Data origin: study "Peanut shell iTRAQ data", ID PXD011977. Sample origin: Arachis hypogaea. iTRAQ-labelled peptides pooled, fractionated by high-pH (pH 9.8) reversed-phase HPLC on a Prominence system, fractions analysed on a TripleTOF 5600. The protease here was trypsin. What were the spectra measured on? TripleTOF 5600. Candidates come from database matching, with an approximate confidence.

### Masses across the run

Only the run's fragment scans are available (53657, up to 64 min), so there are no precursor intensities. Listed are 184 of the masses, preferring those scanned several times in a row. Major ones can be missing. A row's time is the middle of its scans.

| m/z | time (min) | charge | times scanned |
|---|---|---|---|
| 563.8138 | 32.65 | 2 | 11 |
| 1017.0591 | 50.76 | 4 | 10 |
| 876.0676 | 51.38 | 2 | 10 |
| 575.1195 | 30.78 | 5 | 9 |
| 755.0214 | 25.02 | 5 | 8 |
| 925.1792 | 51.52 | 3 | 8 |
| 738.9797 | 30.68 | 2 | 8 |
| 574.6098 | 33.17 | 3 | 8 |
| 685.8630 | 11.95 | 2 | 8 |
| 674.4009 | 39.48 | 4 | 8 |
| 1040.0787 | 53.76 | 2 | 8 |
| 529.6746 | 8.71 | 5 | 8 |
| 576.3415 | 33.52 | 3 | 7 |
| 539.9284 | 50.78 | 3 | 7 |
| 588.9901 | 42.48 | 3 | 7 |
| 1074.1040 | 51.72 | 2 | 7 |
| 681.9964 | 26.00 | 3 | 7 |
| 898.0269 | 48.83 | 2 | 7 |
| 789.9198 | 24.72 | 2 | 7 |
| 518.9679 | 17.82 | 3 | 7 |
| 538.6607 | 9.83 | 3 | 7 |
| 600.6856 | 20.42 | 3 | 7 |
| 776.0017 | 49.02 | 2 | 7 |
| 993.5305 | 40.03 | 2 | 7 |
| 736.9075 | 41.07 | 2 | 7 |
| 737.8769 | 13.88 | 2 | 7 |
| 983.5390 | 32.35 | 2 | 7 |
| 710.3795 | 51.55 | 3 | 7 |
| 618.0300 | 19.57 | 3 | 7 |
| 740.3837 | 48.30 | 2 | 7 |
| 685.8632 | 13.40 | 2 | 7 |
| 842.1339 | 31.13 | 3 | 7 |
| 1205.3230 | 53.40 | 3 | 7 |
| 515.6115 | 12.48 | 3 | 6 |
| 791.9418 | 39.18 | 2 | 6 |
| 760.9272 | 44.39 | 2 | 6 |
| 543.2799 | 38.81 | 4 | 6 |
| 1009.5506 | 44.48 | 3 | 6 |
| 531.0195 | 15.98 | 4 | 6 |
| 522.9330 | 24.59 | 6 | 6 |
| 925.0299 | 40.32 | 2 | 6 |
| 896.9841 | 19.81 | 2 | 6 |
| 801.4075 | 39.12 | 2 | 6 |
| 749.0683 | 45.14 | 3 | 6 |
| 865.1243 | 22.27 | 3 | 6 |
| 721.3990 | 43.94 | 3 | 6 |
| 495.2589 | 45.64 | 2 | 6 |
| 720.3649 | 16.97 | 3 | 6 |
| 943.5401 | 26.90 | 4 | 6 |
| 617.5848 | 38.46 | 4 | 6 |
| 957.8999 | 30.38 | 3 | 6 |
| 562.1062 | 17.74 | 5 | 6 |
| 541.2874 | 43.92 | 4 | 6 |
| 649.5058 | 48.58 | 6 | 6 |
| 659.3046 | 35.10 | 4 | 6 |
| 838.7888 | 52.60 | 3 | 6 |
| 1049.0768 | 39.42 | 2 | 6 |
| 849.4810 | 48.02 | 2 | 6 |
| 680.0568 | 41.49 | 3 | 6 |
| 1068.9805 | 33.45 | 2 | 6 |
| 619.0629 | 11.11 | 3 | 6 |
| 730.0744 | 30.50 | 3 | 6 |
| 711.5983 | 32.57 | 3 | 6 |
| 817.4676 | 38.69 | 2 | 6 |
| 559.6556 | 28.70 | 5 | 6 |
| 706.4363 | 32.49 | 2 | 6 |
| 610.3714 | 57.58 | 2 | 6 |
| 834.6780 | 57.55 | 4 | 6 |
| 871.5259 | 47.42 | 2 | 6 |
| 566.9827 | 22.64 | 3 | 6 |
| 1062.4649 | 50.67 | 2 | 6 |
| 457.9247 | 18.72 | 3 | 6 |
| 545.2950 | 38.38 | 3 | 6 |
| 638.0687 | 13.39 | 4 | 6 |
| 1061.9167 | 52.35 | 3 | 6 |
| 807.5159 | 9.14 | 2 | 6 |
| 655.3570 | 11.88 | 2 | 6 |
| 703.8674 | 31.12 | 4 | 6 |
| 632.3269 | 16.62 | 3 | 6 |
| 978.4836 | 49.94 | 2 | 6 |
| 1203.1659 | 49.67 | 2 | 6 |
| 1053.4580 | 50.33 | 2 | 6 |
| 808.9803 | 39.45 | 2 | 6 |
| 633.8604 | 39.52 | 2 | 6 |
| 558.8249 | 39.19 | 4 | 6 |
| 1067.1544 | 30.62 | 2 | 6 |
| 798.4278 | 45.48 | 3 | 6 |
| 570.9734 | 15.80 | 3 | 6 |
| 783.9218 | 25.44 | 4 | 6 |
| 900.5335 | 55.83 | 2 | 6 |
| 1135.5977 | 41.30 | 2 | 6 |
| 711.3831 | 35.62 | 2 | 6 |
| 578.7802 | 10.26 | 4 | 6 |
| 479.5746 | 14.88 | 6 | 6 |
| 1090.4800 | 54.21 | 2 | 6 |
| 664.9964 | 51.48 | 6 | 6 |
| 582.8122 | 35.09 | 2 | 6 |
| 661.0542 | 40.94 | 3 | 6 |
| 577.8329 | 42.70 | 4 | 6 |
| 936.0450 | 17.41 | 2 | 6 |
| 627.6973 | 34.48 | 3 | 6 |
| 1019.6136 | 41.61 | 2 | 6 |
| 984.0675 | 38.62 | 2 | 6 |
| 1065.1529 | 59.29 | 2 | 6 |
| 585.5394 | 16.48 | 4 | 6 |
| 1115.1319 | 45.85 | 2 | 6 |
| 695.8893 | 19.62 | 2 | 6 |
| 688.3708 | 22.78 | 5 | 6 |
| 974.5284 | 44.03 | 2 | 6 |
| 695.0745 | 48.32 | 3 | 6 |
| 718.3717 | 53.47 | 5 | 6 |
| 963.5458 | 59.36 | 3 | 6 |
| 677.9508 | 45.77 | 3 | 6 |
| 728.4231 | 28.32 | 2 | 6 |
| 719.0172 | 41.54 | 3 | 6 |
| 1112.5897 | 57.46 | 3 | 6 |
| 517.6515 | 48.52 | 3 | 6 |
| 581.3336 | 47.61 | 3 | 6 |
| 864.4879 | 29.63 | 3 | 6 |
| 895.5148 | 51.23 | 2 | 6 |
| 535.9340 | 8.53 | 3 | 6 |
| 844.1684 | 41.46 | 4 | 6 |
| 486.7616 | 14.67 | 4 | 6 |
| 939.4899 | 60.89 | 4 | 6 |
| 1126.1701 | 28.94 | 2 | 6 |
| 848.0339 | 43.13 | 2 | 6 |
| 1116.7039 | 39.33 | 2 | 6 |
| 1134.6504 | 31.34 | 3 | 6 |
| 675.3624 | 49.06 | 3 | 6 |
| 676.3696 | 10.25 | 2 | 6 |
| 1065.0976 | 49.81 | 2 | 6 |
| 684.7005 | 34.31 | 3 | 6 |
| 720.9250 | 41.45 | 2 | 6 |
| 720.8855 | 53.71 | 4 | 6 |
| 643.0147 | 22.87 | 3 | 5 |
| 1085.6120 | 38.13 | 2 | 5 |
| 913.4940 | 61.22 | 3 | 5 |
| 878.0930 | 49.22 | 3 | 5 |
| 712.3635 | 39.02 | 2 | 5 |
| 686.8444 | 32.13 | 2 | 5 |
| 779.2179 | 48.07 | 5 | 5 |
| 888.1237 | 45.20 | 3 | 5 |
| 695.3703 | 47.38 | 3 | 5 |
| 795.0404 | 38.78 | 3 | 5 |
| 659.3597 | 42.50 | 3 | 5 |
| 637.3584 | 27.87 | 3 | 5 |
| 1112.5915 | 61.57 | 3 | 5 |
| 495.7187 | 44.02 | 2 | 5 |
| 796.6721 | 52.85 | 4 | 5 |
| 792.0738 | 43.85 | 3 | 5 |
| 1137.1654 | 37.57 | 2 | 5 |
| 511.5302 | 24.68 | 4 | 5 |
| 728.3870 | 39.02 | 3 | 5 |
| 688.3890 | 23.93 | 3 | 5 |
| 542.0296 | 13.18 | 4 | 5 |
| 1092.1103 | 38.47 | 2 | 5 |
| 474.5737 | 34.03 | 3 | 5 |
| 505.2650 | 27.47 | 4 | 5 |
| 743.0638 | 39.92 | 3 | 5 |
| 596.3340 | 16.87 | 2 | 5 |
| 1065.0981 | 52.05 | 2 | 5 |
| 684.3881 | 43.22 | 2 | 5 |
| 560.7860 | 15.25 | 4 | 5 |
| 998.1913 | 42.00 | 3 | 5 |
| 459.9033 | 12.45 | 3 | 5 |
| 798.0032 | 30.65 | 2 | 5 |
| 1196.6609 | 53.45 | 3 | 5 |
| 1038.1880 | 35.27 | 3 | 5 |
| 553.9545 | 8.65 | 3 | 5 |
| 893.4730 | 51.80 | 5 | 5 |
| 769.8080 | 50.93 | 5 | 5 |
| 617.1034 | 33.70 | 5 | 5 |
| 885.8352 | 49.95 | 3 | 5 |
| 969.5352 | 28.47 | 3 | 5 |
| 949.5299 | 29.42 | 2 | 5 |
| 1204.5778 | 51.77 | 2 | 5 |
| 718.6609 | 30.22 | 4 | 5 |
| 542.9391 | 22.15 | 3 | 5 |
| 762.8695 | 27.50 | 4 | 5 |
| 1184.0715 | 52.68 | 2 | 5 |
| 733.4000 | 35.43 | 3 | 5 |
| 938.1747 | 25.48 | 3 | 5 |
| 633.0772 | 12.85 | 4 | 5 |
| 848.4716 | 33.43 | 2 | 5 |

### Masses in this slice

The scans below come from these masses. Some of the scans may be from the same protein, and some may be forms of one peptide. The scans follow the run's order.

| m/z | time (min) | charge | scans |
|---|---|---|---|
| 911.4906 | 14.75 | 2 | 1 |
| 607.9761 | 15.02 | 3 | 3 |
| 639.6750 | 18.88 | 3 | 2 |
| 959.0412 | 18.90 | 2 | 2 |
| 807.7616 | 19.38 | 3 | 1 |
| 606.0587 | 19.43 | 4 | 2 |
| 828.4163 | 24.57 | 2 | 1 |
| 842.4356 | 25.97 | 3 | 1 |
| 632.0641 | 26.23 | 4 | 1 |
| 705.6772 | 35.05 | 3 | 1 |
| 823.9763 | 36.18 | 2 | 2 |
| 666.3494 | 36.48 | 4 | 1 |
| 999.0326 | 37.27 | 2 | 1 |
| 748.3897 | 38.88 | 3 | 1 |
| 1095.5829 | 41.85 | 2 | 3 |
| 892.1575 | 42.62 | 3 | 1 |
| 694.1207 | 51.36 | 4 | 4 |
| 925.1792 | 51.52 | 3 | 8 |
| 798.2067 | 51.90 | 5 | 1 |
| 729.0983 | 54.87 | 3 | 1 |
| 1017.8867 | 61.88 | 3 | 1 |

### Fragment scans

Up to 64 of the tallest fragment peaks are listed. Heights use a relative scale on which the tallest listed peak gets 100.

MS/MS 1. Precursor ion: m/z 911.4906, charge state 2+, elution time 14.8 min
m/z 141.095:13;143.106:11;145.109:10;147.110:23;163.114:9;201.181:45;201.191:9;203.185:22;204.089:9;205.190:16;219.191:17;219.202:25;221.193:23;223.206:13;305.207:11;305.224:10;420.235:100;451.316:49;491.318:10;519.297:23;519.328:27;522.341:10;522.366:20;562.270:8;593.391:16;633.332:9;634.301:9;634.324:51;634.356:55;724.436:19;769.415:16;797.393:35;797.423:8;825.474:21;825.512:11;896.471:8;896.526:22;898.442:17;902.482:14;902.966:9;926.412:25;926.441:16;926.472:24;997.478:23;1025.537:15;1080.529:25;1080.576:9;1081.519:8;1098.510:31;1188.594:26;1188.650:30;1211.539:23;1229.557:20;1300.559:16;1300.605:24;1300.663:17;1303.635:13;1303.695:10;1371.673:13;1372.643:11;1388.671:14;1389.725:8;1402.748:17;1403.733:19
Assignment: (+304.21)-DVDYEATMAAK(+304.21), almost certain, 99%
Peak annotations:
y1 +K(+304.21): 451.32
y3 +AA: 593.39
y4 +M: 724.44
y5 +T: 825.47
y6 +A: 896.53
y7 +E: 1025.54
y8 +Y: 1188.59
y9 +D: 1303.64
b1 +(+304.21)-D: 420.24
b2 +V: 519.30
b3 +D: 634.32
b4 +Y: 797.39
b5 +E: 926.44
b6 +A: 997.48
b7 +T: 1098.51
b8 +M: 1229.56
b9 +A: 1300.61
b7-H2O: 1080.53
b8-H2O: 1211.54
a2: 491.32
a5: 898.44
p-H2O²⁺: 902.48
p-NH3²⁺: 902.97

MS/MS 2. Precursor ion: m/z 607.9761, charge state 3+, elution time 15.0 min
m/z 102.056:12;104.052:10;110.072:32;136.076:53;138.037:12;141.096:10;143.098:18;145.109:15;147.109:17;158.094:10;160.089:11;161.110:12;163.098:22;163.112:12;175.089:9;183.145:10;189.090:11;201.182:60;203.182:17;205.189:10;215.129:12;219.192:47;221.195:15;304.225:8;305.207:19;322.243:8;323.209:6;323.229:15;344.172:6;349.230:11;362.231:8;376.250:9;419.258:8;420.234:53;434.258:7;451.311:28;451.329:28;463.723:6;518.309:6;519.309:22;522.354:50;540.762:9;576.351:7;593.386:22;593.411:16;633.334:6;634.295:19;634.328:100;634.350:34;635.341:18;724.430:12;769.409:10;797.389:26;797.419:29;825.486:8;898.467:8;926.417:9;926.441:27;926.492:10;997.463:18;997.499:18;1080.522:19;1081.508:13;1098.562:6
Same neutral mass as scan 1, in a different charge state and at about the same time. The peaks in common include scan 1's b3, b4, b5, b6, y1, y3, y4 and y5.
Assignment: (+304.21)-DVDYEATMAAK(+304.21), almost certain, 99%
Peak annotations:
y1 +K(+304.21): 451.31
y2 +A: 522.35
y3 +A: 593.39
y4 +M: 724.43
y5 +T: 825.49
b1 +(+304.21)-D: 420.23
b2 +V: 519.31
b3 +D: 634.33
b4 +Y: 797.39
b5 +E: 926.44
b6 +A: 997.46
y3-NH3: 576.35
b7-H2O: 1080.52
immonium M: 104.05
immonium Y: 136.08
intact tag: 305.21

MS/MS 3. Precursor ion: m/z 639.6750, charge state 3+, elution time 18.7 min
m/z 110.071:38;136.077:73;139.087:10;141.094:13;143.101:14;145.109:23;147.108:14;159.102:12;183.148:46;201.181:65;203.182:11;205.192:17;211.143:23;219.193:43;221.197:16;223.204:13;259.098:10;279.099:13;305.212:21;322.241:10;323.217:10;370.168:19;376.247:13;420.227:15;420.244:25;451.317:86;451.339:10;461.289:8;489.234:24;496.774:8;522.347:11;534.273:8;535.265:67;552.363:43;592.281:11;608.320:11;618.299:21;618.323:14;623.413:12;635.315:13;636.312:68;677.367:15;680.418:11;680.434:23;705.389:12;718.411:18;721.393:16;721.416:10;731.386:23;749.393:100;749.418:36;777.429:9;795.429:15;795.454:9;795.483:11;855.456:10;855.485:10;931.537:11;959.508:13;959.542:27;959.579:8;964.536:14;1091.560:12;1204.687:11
Assignment: (+304.21)-DDTLPLYDGATK(+304.21), almost certain, 99%
Peak annotations:
y1 +K(+304.21): 451.32
y2 +T: 552.36
y3 +A: 623.41
y4 +G: 680.42
y5 +D: 795.45
y11²⁺: 749.42
b1 +(+304.21)-D: 420.24
b2 +D: 535.27
b3 +T: 636.31
b4 +L: 749.39
b6 +PL: 959.54
y5-H2O: 777.43
b3-H2O: 618.30
b4-H2O: 731.39
a3: 608.32
a6: 931.54
internal LP-CO: 183.15
internal LP: 211.14
internal YD: 279.10
internal PLYD: 489.23
immonium Y: 136.08
intact tag: 305.21

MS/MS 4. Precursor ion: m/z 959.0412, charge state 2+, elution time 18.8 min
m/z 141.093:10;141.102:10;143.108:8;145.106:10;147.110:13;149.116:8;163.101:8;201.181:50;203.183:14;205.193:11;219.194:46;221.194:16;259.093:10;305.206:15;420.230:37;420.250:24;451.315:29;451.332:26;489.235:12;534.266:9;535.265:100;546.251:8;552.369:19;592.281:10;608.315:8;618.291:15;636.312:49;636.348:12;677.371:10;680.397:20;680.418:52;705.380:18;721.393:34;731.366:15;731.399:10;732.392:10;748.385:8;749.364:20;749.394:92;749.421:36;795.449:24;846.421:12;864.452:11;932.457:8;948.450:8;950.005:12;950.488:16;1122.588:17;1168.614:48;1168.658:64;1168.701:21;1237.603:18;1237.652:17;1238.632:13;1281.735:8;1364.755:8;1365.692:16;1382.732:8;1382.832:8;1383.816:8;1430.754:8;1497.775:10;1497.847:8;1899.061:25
The same neutral mass as scan 3, in a different charge state and at about the same time. The peaks in common include scan 3's b2, b3, b4, y1, y2, y4, y5 and y11²⁺.
Assignment: (+304.21)-DDTLPLYDGATK(+304.21), almost certain, 99%
Peak annotations:
y1 +K(+304.21): 451.32
y2 +T: 552.37
y4 +GA: 680.42
y5 +D: 795.45
y8 +PLY: 1168.66
y9 +L: 1281.74
y11²⁺ +DT: 749.42
b2 +(+304.21)-DD: 535.27
b3 +T: 636.31
b4 +L: 749.39
b7 +PLY: 1122.59
b8 +D: 1237.60
b10 +GA: 1365.69
y10-H2O: 1364.76
b4-H2O: 731.40
a3: 608.32
p-H2O²⁺: 950.01
internal PLYD: 489.24
internal PLYDG: 546.25

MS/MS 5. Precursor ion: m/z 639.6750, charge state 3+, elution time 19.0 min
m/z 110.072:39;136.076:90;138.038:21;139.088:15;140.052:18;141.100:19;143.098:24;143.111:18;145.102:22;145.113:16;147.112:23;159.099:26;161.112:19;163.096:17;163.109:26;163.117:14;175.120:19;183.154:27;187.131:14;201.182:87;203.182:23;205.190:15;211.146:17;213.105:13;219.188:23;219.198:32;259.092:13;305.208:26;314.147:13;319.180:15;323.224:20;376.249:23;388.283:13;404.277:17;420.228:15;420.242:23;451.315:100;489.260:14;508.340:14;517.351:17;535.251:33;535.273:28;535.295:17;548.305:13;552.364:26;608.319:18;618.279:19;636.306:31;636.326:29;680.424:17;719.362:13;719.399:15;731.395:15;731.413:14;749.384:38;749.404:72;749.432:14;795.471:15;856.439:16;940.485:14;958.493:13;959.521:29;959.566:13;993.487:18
Same precursor as scan 3 and at about the same time. Recurring here: that scan's b1, b2, b3, b4, b6, y1, y2 and y4.
Assignment: (+304.21)-DDTLPLYDGATK(+304.21), almost certain, 99%
Peak annotations:
y1 +K(+304.21): 451.32
y2 +T: 552.36
y4 +GA: 680.42
b1 +(+304.21)-D: 420.24
b2 +D: 535.27
b3 +T: 636.31
b4 +L: 749.40
b6 +PL: 959.52
b4-H2O: 731.40
a3: 608.32
immonium Y: 136.08

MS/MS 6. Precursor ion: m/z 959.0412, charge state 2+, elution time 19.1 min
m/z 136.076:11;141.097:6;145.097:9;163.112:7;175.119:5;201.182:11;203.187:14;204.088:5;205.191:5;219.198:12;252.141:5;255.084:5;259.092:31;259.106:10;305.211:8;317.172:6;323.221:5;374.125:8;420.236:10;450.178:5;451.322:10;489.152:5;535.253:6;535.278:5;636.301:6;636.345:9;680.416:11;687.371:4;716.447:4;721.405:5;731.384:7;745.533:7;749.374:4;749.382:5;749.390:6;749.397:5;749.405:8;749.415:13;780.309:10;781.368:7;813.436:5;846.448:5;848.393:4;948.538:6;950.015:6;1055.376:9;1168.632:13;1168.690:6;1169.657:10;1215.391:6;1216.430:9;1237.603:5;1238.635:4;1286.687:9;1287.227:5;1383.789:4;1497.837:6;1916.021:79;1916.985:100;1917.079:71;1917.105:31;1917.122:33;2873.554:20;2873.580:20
The same precursor as scan 4 and at about the same time. Shared peaks include that scan's b4, b8, y1, y4, y8 and y11²⁺.
Assignment: (+304.21)-DDTLPLYDGATK(+304.21), highly likely, 90%
Peak annotations:
y1 +K(+304.21): 451.32
y4 +GAT: 680.42
y8: 1168.63
y11 +DTL: 1497.84
y11²⁺: 749.41
b1 +(+304.21)-D: 420.24
b4 +DTL: 749.40
b5 +P: 846.45
b8 +LYD: 1237.60
b4-H2O: 731.38
p-H2O²⁺: 950.02
immonium Y: 136.08
intact tag: 305.21

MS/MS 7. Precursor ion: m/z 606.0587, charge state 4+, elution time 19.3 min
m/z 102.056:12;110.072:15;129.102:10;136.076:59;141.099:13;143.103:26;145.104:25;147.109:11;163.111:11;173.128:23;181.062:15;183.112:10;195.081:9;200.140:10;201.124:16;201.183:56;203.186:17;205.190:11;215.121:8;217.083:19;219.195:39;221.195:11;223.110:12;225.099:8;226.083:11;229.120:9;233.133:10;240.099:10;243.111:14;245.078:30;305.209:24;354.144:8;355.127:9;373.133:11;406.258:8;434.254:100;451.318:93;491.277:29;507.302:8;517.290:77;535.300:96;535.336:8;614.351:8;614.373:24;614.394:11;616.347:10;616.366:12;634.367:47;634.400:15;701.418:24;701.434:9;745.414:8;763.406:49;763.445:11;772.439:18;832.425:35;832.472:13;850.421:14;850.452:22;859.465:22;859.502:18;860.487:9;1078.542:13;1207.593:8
Assignment: (+304.21)-ETVESIDEQNLSASYK(+304.21), almost certain, 99%
Peak annotations:
y1 +K(+304.21): 451.32
y2 +Y: 614.37
y3 +S: 701.42
y4 +A: 772.44
y5 +S: 859.47
b1 +(+304.21)-E: 434.25
b2 +T: 535.30
b3 +V: 634.37
b4 +E: 763.41
b5 +S: 850.45
b7 +ID: 1078.54
b8 +E: 1207.59
b2-H2O: 517.29
b3-H2O: 616.37
b4-H2O: 745.41
b5-H2O: 832.43
a1: 406.26
a2: 507.30
internal TV-CO: 173.13
internal TV-H2O: 183.11
internal TV: 201.12
internal ES: 217.08
internal DE: 245.08
internal DEQ: 373.13
immonium E: 102.06
immonium Y: 136.08
intact tag: 305.21

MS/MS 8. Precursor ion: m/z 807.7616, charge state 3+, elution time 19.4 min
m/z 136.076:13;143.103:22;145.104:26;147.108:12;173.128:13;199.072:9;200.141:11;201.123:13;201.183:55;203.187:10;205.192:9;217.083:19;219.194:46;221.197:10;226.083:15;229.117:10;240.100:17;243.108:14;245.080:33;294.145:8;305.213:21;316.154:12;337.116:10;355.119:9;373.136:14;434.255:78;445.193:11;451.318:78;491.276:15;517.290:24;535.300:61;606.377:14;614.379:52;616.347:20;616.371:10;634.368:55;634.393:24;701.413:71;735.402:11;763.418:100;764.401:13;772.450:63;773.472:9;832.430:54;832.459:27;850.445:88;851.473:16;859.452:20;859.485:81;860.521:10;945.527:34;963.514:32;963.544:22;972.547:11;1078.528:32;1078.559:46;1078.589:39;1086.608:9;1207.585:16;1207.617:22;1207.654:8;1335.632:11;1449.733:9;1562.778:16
Same neutral mass as scan 7, at another charge and at about the same time. Recurring here: scan 7's b4, b5, b7, b8, y1, y2, y3 and y4.
Assignment: (+304.21)-ETVESIDEQNLSASYK(+304.21), almost certain, 99%
Peak annotations:
y1 +K(+304.21): 451.32
y2 +Y: 614.38
y3 +S: 701.41
y4 +A: 772.45
y5 +S: 859.49
y7 +NL: 1086.61
b1 +(+304.21)-E: 434.26
b2 +T: 535.30
b3 +V: 634.37
b4 +E: 763.42
b5 +S: 850.45
b6 +I: 963.54
b7 +D: 1078.56
b8 +E: 1207.59
b9 +Q: 1335.63
b11 +NL: 1562.78
b2-H2O: 517.29
b3-H2O: 616.37
b5-H2O: 832.43
b6-H2O: 945.53
a3: 606.38
internal TV-CO: 173.13
internal ES-H2O: 199.07
internal TV: 201.12
internal ES: 217.08
internal VE: 229.12
internal QN: 243.11
internal DEQ: 373.14
internal ESID: 445.19
immonium Y: 136.08
intact tag: 305.21

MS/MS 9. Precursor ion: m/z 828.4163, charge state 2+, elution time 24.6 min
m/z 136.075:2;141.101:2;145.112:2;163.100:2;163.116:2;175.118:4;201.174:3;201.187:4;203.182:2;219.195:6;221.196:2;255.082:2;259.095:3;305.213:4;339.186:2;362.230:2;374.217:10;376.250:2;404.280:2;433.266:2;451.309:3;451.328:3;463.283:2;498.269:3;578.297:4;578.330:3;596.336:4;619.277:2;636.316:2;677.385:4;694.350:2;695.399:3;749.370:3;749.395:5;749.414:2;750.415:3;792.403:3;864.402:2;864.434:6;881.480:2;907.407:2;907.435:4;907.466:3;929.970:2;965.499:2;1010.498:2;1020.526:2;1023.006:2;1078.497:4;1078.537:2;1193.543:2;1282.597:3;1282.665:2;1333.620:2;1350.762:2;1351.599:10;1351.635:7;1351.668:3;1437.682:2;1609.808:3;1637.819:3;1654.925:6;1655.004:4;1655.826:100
Assignment: (+304.21)-GTDVDDIFDQAR, almost certain, 99%
Peak annotations:
y1 +R: 175.12
y3 +QA: 374.22
y5 +FD: 636.32
y6 +I: 749.40
y7 +D: 864.43
y9 +VD: 1078.50
y10 +D: 1193.54
b1 +(+304.21)-G: 362.23
b2 +T: 463.28
b4 +DV: 677.39
b5 +D: 792.40
b6 +D: 907.44
b7 +I: 1020.53
b9 +FD: 1282.60
y5-NH3: 619.28
p: 1655.83
intact tag: 305.21

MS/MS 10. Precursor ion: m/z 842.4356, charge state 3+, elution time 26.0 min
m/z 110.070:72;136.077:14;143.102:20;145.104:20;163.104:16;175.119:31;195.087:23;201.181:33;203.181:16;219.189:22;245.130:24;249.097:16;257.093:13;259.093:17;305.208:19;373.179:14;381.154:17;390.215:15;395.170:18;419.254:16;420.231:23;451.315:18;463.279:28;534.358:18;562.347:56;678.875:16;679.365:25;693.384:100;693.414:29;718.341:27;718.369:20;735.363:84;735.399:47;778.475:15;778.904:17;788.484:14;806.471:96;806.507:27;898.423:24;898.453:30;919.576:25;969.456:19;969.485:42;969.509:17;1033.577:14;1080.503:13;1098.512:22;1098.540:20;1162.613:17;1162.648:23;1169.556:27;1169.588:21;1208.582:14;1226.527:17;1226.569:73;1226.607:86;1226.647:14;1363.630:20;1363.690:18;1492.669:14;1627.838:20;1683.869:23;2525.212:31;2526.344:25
Assignment: (+304.21)-TGVMLINEHGAEAYPFTSQR, almost certain, 99%
Peak annotations:
y1 +R: 175.12
y3 +SQ: 390.22
y7: 898.45
y8 +A: 969.49
y9 +E: 1098.51
y10 +A: 1169.56
y11 +G: 1226.57
y12 +H: 1363.63
y13 +E: 1492.67
b2 +(+304.21)-TG: 463.28
b3 +V: 562.35
b4 +M: 693.38
b5 +L: 806.47
b6 +I: 919.58
b8 +NE: 1162.65
b10²⁺ +HG: 678.88
b12²⁺ +AE: 778.90
b13 +A: 1627.84
y3-NH3: 373.18
y6-NH3: 718.34
y9-H2O: 1080.50
y11-H2O: 1208.58
a3: 534.36
a5: 778.48
internal HG: 195.09
internal ML: 245.13
internal EHGA: 395.17
immonium H: 110.07
immonium Y: 136.08

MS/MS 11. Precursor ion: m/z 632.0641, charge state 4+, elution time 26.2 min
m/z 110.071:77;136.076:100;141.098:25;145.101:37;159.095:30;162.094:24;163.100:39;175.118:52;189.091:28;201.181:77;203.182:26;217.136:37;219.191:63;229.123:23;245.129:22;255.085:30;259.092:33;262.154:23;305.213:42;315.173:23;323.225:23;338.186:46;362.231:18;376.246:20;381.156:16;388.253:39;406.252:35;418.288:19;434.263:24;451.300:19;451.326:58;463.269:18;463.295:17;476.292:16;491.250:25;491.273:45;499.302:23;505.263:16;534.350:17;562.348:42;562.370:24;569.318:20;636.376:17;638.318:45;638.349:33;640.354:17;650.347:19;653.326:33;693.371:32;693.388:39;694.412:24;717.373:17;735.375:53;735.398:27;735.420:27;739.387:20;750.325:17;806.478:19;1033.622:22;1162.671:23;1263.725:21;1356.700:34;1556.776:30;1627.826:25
Same neutral mass as scan 10, at another charge and at about the same time. The peaks in common include scan 10's b3, b4, b5, b13 and y1.
Assignment: (+304.21)-TGVMLINEHGAEAYPFTSQR, almost certain, 99%
Peak annotations:
y1 +R: 175.12
y4 +TSQ: 491.25
y5 +F: 638.32
y6 +P: 735.38
b1 +(+304.21)-T: 406.25
b3 +GV: 562.35
b4 +M: 693.39
b5 +L: 806.48
b7 +IN: 1033.62
b9²⁺ +EH: 650.35
b10 +G: 1356.70
b12 +AE: 1556.78
b13 +A: 1627.83
y6-H2O: 717.37
a3: 534.35
immonium H: 110.07
immonium Y: 136.08

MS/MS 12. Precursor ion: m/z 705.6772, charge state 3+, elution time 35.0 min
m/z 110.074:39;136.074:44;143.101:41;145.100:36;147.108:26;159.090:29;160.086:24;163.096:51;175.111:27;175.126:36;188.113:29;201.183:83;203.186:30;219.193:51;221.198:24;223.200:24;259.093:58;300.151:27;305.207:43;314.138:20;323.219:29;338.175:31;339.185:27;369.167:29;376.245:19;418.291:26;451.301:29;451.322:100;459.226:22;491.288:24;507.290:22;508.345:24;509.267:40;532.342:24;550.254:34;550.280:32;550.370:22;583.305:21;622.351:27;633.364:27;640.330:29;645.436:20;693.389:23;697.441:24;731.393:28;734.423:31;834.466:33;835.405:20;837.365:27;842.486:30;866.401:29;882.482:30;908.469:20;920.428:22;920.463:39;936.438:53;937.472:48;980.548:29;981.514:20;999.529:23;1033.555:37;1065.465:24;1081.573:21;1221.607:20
Assignment: (+304.21)-GM(+15.99)IEDALEVATDPDYR, highly likely, 90%
Peak annotations:
y2 +YR: 338.18
y4 +PD: 550.25
y7 +ATD: 837.37
y8 +V: 936.44
y9 +E: 1065.47
b2 +(+304.21)-GM(+15.99): 509.27
b3 +I: 622.35
b5 +ED: 866.40
b6 +A: 937.47
immonium Y: 136.07

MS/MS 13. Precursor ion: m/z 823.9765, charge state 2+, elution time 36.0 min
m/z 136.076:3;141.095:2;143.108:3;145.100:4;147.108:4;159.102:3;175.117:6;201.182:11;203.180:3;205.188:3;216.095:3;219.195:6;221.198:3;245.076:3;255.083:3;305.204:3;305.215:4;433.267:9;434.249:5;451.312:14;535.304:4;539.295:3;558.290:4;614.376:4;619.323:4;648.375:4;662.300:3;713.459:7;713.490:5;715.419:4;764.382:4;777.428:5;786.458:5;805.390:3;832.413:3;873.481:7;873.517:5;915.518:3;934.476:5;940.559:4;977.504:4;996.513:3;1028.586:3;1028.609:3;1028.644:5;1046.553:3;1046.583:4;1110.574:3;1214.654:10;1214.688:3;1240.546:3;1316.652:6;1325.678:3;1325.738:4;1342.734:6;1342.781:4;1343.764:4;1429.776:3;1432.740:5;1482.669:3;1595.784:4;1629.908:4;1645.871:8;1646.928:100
Assignment: (+304.21)-QADLSDLLLQAR, highly likely, 90%
Peak annotations:
y1 +R: 175.12
y6: 713.46
y8 +SD: 915.52
y9 +L: 1028.61
y11 +AD: 1214.65
b1 +(+304.21)-Q: 433.27
b3 +AD: 619.32
b6 +LSD: 934.48
p: 1646.93

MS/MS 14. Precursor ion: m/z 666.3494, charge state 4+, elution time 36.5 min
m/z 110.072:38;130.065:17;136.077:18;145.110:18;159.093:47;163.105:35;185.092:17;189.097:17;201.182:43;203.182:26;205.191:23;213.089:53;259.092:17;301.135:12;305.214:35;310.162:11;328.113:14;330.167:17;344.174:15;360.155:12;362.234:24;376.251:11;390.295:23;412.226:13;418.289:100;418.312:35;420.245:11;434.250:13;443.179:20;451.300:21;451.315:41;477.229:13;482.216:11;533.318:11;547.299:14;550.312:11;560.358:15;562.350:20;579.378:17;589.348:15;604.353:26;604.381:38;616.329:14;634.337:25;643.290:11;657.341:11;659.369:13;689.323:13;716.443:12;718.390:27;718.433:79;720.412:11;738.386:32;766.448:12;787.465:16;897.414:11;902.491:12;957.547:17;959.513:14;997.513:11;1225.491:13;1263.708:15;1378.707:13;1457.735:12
Assignment: (+304.21)-IWNLGSPDPN(+0.98)FTLDAHQK(+304.21), highly likely, 85%; (+304.21)-IWNLGSPDPNFTLDAHQK(+304.21) as its M+1 isotope, less likely, 5%
Peak annotations under the best match:
y1 +K(+304.21): 451.32
y2 +Q: 579.38
y3 +H: 716.44
y4 +A: 787.47
y5 +D: 902.49
y8 +FTL: 1263.71
y9 +N(+0.98): 1378.71
y10²⁺ +P: 738.39
b1 +(+304.21)-I: 418.29
b2 +W: 604.38
b3 +N: 718.43
y2-NH3: 562.35
y7-NH3²⁺: 550.31
y10-H2O: 1457.74
b6-H2O: 957.55
a1: 390.30
internal DPN(+0.98): 328.11
internal PN(+0.98)F: 360.16
internal N(+0.98)FTL: 477.23
immonium H: 110.07
immonium W: 159.09

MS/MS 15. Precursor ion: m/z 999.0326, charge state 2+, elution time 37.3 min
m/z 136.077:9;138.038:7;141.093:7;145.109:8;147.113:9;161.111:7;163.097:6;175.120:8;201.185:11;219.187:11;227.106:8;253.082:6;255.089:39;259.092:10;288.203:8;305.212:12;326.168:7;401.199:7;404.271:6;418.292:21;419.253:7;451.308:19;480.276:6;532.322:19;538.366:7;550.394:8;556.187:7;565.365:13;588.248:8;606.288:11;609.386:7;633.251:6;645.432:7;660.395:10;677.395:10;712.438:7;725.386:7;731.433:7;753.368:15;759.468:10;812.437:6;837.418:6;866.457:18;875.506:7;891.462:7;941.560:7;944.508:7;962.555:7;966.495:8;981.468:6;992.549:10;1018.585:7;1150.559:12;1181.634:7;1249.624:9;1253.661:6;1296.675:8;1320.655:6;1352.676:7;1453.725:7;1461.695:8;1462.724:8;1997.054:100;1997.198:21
Assignment: (+304.21)-LFFYC(+57.02)DVAPEK(+304.21), almost certain, 99%
Peak annotations:
y6: 962.56
b1 +(+304.21)-L: 418.29
b2 +F: 565.37
b3 +F: 712.44
b4 +Y: 875.51
b6 +C(+57.02)D: 1150.56
b7 +V: 1249.62
b8 +A: 1320.66
y3-NH3: 660.40
y4-NH3: 731.43
immonium Y: 136.08
intact tag: 305.21

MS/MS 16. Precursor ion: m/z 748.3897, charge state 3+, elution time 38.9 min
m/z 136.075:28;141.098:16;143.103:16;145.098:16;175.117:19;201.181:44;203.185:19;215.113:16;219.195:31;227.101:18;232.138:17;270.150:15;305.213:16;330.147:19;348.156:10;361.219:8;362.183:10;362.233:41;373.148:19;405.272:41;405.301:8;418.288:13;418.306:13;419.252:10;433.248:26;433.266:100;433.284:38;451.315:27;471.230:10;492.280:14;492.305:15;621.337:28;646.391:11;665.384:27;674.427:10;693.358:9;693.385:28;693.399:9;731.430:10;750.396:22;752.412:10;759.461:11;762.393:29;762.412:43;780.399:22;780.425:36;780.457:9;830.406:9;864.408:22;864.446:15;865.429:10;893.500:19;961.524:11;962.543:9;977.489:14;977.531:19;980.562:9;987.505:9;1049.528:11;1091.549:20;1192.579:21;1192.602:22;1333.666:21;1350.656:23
Assignment: (+304.21)-GAPYSISATNLNEELFGR, almost certain, 99%
Peak annotations:
y1 +R: 175.12
y2 +G: 232.14
y5 +ELF: 621.34
y7 +NE: 864.41
y8 +L: 977.49
y9 +N: 1091.55
y10 +T: 1192.60
y12 +SA: 1350.66
b1 +(+304.21)-G: 362.23
b2 +A: 433.27
b4 +PY: 693.39
b5 +S: 780.43
b6 +I: 893.50
y2-NH3: 215.11
y3-NH3: 362.18
b5-H2O: 762.41
b7-H2O: 962.54
a2: 405.27
internal PYS: 348.16
immonium Y: 136.08
intact tag: 305.21

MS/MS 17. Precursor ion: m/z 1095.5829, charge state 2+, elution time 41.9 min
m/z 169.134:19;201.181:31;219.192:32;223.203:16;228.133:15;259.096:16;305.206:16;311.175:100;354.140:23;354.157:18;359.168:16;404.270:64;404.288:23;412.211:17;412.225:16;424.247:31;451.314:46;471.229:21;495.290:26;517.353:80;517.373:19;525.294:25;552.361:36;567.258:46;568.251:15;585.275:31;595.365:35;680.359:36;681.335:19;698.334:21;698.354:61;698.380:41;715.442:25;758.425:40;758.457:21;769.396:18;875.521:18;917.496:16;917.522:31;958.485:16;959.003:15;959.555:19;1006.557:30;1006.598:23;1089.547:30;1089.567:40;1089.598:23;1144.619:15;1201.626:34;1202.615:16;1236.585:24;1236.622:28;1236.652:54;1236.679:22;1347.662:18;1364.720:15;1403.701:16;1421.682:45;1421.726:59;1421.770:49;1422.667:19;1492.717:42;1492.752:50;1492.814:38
Assignment: (+42.01)-MTPVNLAGQFGDTTYTK(+304.21), almost certain, 99%
Peak annotations:
y1 +K(+304.21): 451.31
y2 +T: 552.36
y3 +Y: 715.44
y5 +TT: 917.52
y7 +GD: 1089.57
y8 +F: 1236.65
y9 +Q: 1364.72
y10 +G: 1421.73
y11 +A: 1492.75
b4: 471.23
b5 +N: 585.28
b6 +L: 698.35
b7 +A: 769.40
y9-NH3: 1347.66
y10-H2O: 1403.70
b5-H2O: 567.26
b5-NH3: 568.25
b6-NH3: 681.34
internal PVN: 311.18

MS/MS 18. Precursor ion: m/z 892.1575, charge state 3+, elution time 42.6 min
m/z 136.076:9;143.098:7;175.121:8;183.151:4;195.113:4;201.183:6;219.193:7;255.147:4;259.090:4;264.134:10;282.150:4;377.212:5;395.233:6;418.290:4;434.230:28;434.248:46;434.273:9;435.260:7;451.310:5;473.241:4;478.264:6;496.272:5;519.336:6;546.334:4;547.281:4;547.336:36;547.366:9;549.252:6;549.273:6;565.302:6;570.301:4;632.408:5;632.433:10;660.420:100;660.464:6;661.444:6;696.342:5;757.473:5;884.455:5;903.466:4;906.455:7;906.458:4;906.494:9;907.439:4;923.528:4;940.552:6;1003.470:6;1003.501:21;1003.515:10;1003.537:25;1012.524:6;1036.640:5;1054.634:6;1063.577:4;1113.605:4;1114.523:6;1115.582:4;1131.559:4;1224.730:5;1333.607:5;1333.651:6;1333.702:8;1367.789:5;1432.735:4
Assignment: (+304.21)-EILPPSLTSVSDQPPLFDGTTR, almost certain, 99%
Peak annotations:
y1 +R: 175.12
y3 +TT: 377.21
y4 +G: 434.23
y5 +D: 549.25
y6 +F: 696.34
y8 +PL: 906.46
y9 +P: 1003.52
y10 +Q: 1131.56
y12 +SD: 1333.65
y13 +V: 1432.74
b1 +(+304.21)-E: 434.25
b2 +I: 547.34
b3 +L: 660.42
b4 +P: 757.47
b7 +PSL: 1054.63
b6-H2O: 923.53
b7-H2O: 1036.64
b9-H2O: 1224.73
a2: 519.34
a3: 632.43
internal PP: 195.11
internal PPSLT: 496.27

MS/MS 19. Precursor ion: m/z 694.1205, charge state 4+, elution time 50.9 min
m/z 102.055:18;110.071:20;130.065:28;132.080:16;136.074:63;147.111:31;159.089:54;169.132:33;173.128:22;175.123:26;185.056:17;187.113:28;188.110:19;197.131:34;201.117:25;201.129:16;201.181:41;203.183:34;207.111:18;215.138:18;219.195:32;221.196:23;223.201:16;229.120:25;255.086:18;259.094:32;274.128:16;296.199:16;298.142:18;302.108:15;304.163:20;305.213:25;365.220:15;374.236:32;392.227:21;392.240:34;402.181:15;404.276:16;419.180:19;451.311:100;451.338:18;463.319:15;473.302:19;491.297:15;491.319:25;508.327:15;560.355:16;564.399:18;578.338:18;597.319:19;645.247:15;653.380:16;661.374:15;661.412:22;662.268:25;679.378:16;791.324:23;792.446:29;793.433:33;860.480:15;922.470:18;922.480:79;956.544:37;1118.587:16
Assignment: (+304.21)-SVSTNEPVVSVDWLYDNLK(+304.21), almost certain, 99%
Peak annotations:
y1 +K(+304.21): 451.31
y2 +L: 564.40
y5 +YDN: 956.54
b1 +(+304.21)-S: 392.24
b2 +V: 491.32
b3 +S: 578.34
b4 +T: 679.38
b5 +N: 793.43
b6 +E: 922.48
b8 +PV: 1118.59
y3-NH3: 661.41
b2-H2O: 473.30
b4-H2O: 661.37
a2: 463.32
internal PVVSVD: 597.32
immonium E: 102.06
immonium Y: 136.07
immonium W: 159.09
intact tag: 305.21

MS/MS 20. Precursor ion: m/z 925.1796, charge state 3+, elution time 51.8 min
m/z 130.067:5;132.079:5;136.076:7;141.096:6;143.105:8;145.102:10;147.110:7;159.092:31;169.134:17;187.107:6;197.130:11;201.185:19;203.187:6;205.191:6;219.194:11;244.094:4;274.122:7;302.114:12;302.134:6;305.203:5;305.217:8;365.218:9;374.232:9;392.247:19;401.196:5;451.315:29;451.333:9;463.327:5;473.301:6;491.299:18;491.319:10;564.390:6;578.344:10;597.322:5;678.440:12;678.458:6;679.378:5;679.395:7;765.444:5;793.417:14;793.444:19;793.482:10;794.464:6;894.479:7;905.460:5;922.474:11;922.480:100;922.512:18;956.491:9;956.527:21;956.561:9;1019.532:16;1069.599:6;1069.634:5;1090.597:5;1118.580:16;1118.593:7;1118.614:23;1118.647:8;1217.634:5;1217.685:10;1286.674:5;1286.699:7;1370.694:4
Same neutral mass as scan 19, in a different charge state. The peaks in common include scan 19's b1, b2, b3, b5, b6, b8, y1 and y5.
Assignment: (+304.21)-SVSTNEPVVSVDWLYDNLK(+304.21), almost certain, 99%
Peak annotations:
y1 +K(+304.21): 451.32
y3 +NL: 678.44
y4 +D: 793.48
y5 +Y: 956.53
y6 +L: 1069.63
b1 +(+304.21)-S: 392.25
b2 +V: 491.32
b3 +S: 578.34
b4 +T: 679.40
b5 +N: 793.44
b6 +E: 922.48
b7 +P: 1019.53
b8 +V: 1118.59
b9 +V: 1217.69
b2-H2O: 473.30
b6-NH3: 905.46
b10-H2O: 1286.70
a2: 463.33
a5: 765.44
internal PV-CO: 169.13
internal VS: 187.11
internal PV: 197.13
internal NE: 244.09
internal DW: 302.11
internal SVD: 302.13
internal PVVSVD: 597.32
immonium Y: 136.08
immonium W: 159.09

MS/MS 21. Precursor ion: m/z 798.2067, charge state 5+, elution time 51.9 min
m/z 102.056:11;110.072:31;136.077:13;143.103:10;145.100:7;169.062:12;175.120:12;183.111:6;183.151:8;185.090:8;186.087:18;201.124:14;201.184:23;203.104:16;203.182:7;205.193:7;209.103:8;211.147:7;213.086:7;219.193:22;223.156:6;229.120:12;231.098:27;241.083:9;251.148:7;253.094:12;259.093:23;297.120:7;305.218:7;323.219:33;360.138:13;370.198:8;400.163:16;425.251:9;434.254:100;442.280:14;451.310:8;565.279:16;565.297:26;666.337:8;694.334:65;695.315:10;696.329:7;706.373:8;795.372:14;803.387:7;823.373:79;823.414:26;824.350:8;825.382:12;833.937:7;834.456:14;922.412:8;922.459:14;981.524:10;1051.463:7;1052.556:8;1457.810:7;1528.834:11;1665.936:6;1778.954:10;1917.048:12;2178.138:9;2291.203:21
Assignment: unknown

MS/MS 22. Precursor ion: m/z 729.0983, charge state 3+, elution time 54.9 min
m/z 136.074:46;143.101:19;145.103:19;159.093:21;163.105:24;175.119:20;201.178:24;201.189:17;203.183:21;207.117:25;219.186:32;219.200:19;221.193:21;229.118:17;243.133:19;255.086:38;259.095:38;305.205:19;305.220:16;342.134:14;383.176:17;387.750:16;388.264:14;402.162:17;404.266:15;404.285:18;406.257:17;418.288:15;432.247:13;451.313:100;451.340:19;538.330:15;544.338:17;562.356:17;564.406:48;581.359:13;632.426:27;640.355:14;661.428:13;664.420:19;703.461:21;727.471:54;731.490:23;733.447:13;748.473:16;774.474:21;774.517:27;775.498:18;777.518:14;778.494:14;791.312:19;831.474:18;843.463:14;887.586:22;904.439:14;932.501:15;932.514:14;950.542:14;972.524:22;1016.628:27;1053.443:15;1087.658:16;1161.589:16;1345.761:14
Assignment: (+304.21)-TLLAALEAEELYLK(+304.21), almost certain, 99%
Peak annotations:
y1 +K(+304.21): 451.31
y2 +L: 564.41
y3 +Y: 727.47
b1 +(+304.21)-T: 406.26
b3 +LL: 632.43
b4 +A: 703.46
b5 +A: 774.52
b6 +L: 887.59
b7 +E: 1016.63
b8 +A: 1087.66
b10 +EE: 1345.76
immonium Y: 136.07

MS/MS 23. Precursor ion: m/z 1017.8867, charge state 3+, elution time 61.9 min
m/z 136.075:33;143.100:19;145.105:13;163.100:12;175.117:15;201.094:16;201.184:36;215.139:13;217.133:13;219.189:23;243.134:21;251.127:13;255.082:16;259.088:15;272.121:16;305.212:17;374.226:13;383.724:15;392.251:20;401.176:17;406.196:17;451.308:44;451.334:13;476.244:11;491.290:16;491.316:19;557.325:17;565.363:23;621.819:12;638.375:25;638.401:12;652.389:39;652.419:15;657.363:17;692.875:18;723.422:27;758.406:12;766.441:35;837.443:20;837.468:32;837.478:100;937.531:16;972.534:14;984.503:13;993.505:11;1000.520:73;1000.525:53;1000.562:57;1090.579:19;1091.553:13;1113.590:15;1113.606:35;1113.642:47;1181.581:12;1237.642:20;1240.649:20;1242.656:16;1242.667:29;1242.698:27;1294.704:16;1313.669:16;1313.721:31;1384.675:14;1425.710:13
Assignment: (+304.21)-SVFQAYIEAAEIMLEDDVASNK(+304.21), almost certain, 99%
Peak annotations:
y2 +NK(+304.21): 565.36
y3 +S: 652.39
y4 +A: 723.42
y6 +DV: 937.53
y8 +ED: 1181.58
y9 +L: 1294.70
y10 +M: 1425.71
b1 +(+304.21)-S: 392.25
b2 +V: 491.32
b3 +F: 638.38
b4 +Q: 766.44
b5 +A: 837.48
b6 +Y: 1000.53
b7 +I: 1113.64
b8 +E: 1242.67
b9 +A: 1313.72
internal YIE: 406.20
immonium Y: 136.08
intact tag: 305.21

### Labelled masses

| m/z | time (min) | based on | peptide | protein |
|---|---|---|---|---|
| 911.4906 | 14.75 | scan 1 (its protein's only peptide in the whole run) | (+304.21)-DVDYEATMAAK(+304.21) | 4-alpha-glucanotransferase (A0A444YQ95) (rests on one peptide) |
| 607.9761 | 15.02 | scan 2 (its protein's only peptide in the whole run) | (+304.21)-DVDYEATMAAK(+304.21) | 4-alpha-glucanotransferase (A0A444YQ95) (rests on one peptide) |
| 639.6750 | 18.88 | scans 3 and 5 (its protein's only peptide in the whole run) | (+304.21)-DDTLPLYDGATK(+304.21) | Protein SIEVE ELEMENT OCCLUSION B (A0A444YT49) (rests on one peptide) |
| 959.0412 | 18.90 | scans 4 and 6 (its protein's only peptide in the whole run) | (+304.21)-DDTLPLYDGATK(+304.21) | Protein SIEVE ELEMENT OCCLUSION B (A0A444YT49) (rests on one peptide) |
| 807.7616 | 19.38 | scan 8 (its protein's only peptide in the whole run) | (+304.21)-ETVESIDEQNLSASYK(+304.21) | Bet v I/Major latex protein domain-containing protein (A0A445BZH7) (rests on one peptide) |
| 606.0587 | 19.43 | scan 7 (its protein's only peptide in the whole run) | (+304.21)-ETVESIDEQNLSASYK(+304.21) | Bet v I/Major latex protein domain-containing protein (A0A445BZH7) (rests on one peptide) |
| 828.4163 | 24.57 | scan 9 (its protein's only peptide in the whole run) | (+304.21)-GTDVDDIFDQAR | UBX domain-containing protein (A0A444YE37) (rests on one peptide) |
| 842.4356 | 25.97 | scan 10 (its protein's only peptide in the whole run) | (+304.21)-TGVMLINEHGAEAYPFTSQR | protein-disulfide reductase (A0A444ZVS4) (rests on one peptide) |
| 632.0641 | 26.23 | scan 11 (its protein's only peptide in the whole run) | (+304.21)-TGVMLINEHGAEAYPFTSQR | protein-disulfide reductase (A0A444ZVS4) (rests on one peptide) |
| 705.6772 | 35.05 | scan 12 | (+304.21)-GM(+15.99)IEDALEVATDPDYR | Coatomer subunit beta' (A0A445BQ71) |
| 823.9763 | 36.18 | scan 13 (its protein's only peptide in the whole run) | (+304.21)-QADLSDLLLQAR | GYF domain-containing protein (A0A444YSH4) (rests on one peptide) |
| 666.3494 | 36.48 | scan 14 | (+304.21)-IWNLGSPDPN(+0.98)FTLDAHQK(+304.21) | Coatomer subunit beta' (A0A445BQ71) |
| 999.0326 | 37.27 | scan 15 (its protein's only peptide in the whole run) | (+304.21)-LFFYC(+57.02)DVAPEK(+304.21) | TauD/TfdA-like domain-containing protein (A0A445CFH3) (rests on one peptide) |
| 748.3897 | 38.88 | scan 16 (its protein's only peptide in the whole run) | (+304.21)-GAPYSISATNLNEELFGR | RNase H type-1 domain-containing protein (A0A445D0R4) (rests on one peptide) |
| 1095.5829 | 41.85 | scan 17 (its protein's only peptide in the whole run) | (+42.01)-MTPVNLAGQFGDTTYTK(+304.21) | RRM domain-containing protein (A0A445E1J1) (rests on one peptide) |
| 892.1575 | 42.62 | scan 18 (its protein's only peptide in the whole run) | (+304.21)-EILPPSLTSVSDQPPLFDGTTR | glutathione transferase (A0A445AGE9) (rests on one peptide) |
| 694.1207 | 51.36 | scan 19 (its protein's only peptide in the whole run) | (+304.21)-SVSTNEPVVSVDWLYDNLK(+304.21) | Sulfurtransferase (A0A444Y0H7) (rests on one peptide) |
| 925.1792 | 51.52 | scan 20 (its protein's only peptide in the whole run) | (+304.21)-SVSTNEPVVSVDWLYDNLK(+304.21) | Sulfurtransferase (A0A444Y0H7) (rests on one peptide) |
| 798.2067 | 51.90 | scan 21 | unknown | - |
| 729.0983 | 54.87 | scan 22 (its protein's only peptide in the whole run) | (+304.21)-TLLAALEAEELYLK(+304.21) | DIS3-like exonuclease 2 (A0A445C9W8) (rests on one peptide) |
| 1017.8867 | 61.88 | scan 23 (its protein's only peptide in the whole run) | (+304.21)-SVFQAYIEAAEIMLEDDVASNK(+304.21) | Methylthioribose-1-phosphate isomerase (A0A445C039) (rests on one peptide) |

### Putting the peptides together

- Scans 12 and 14: 2 peptides of Coatomer subunit beta' (Ahy_A09g046574, A0A445BQ71). These scans cover residues 169-186 and 630-645 of its 910 residues.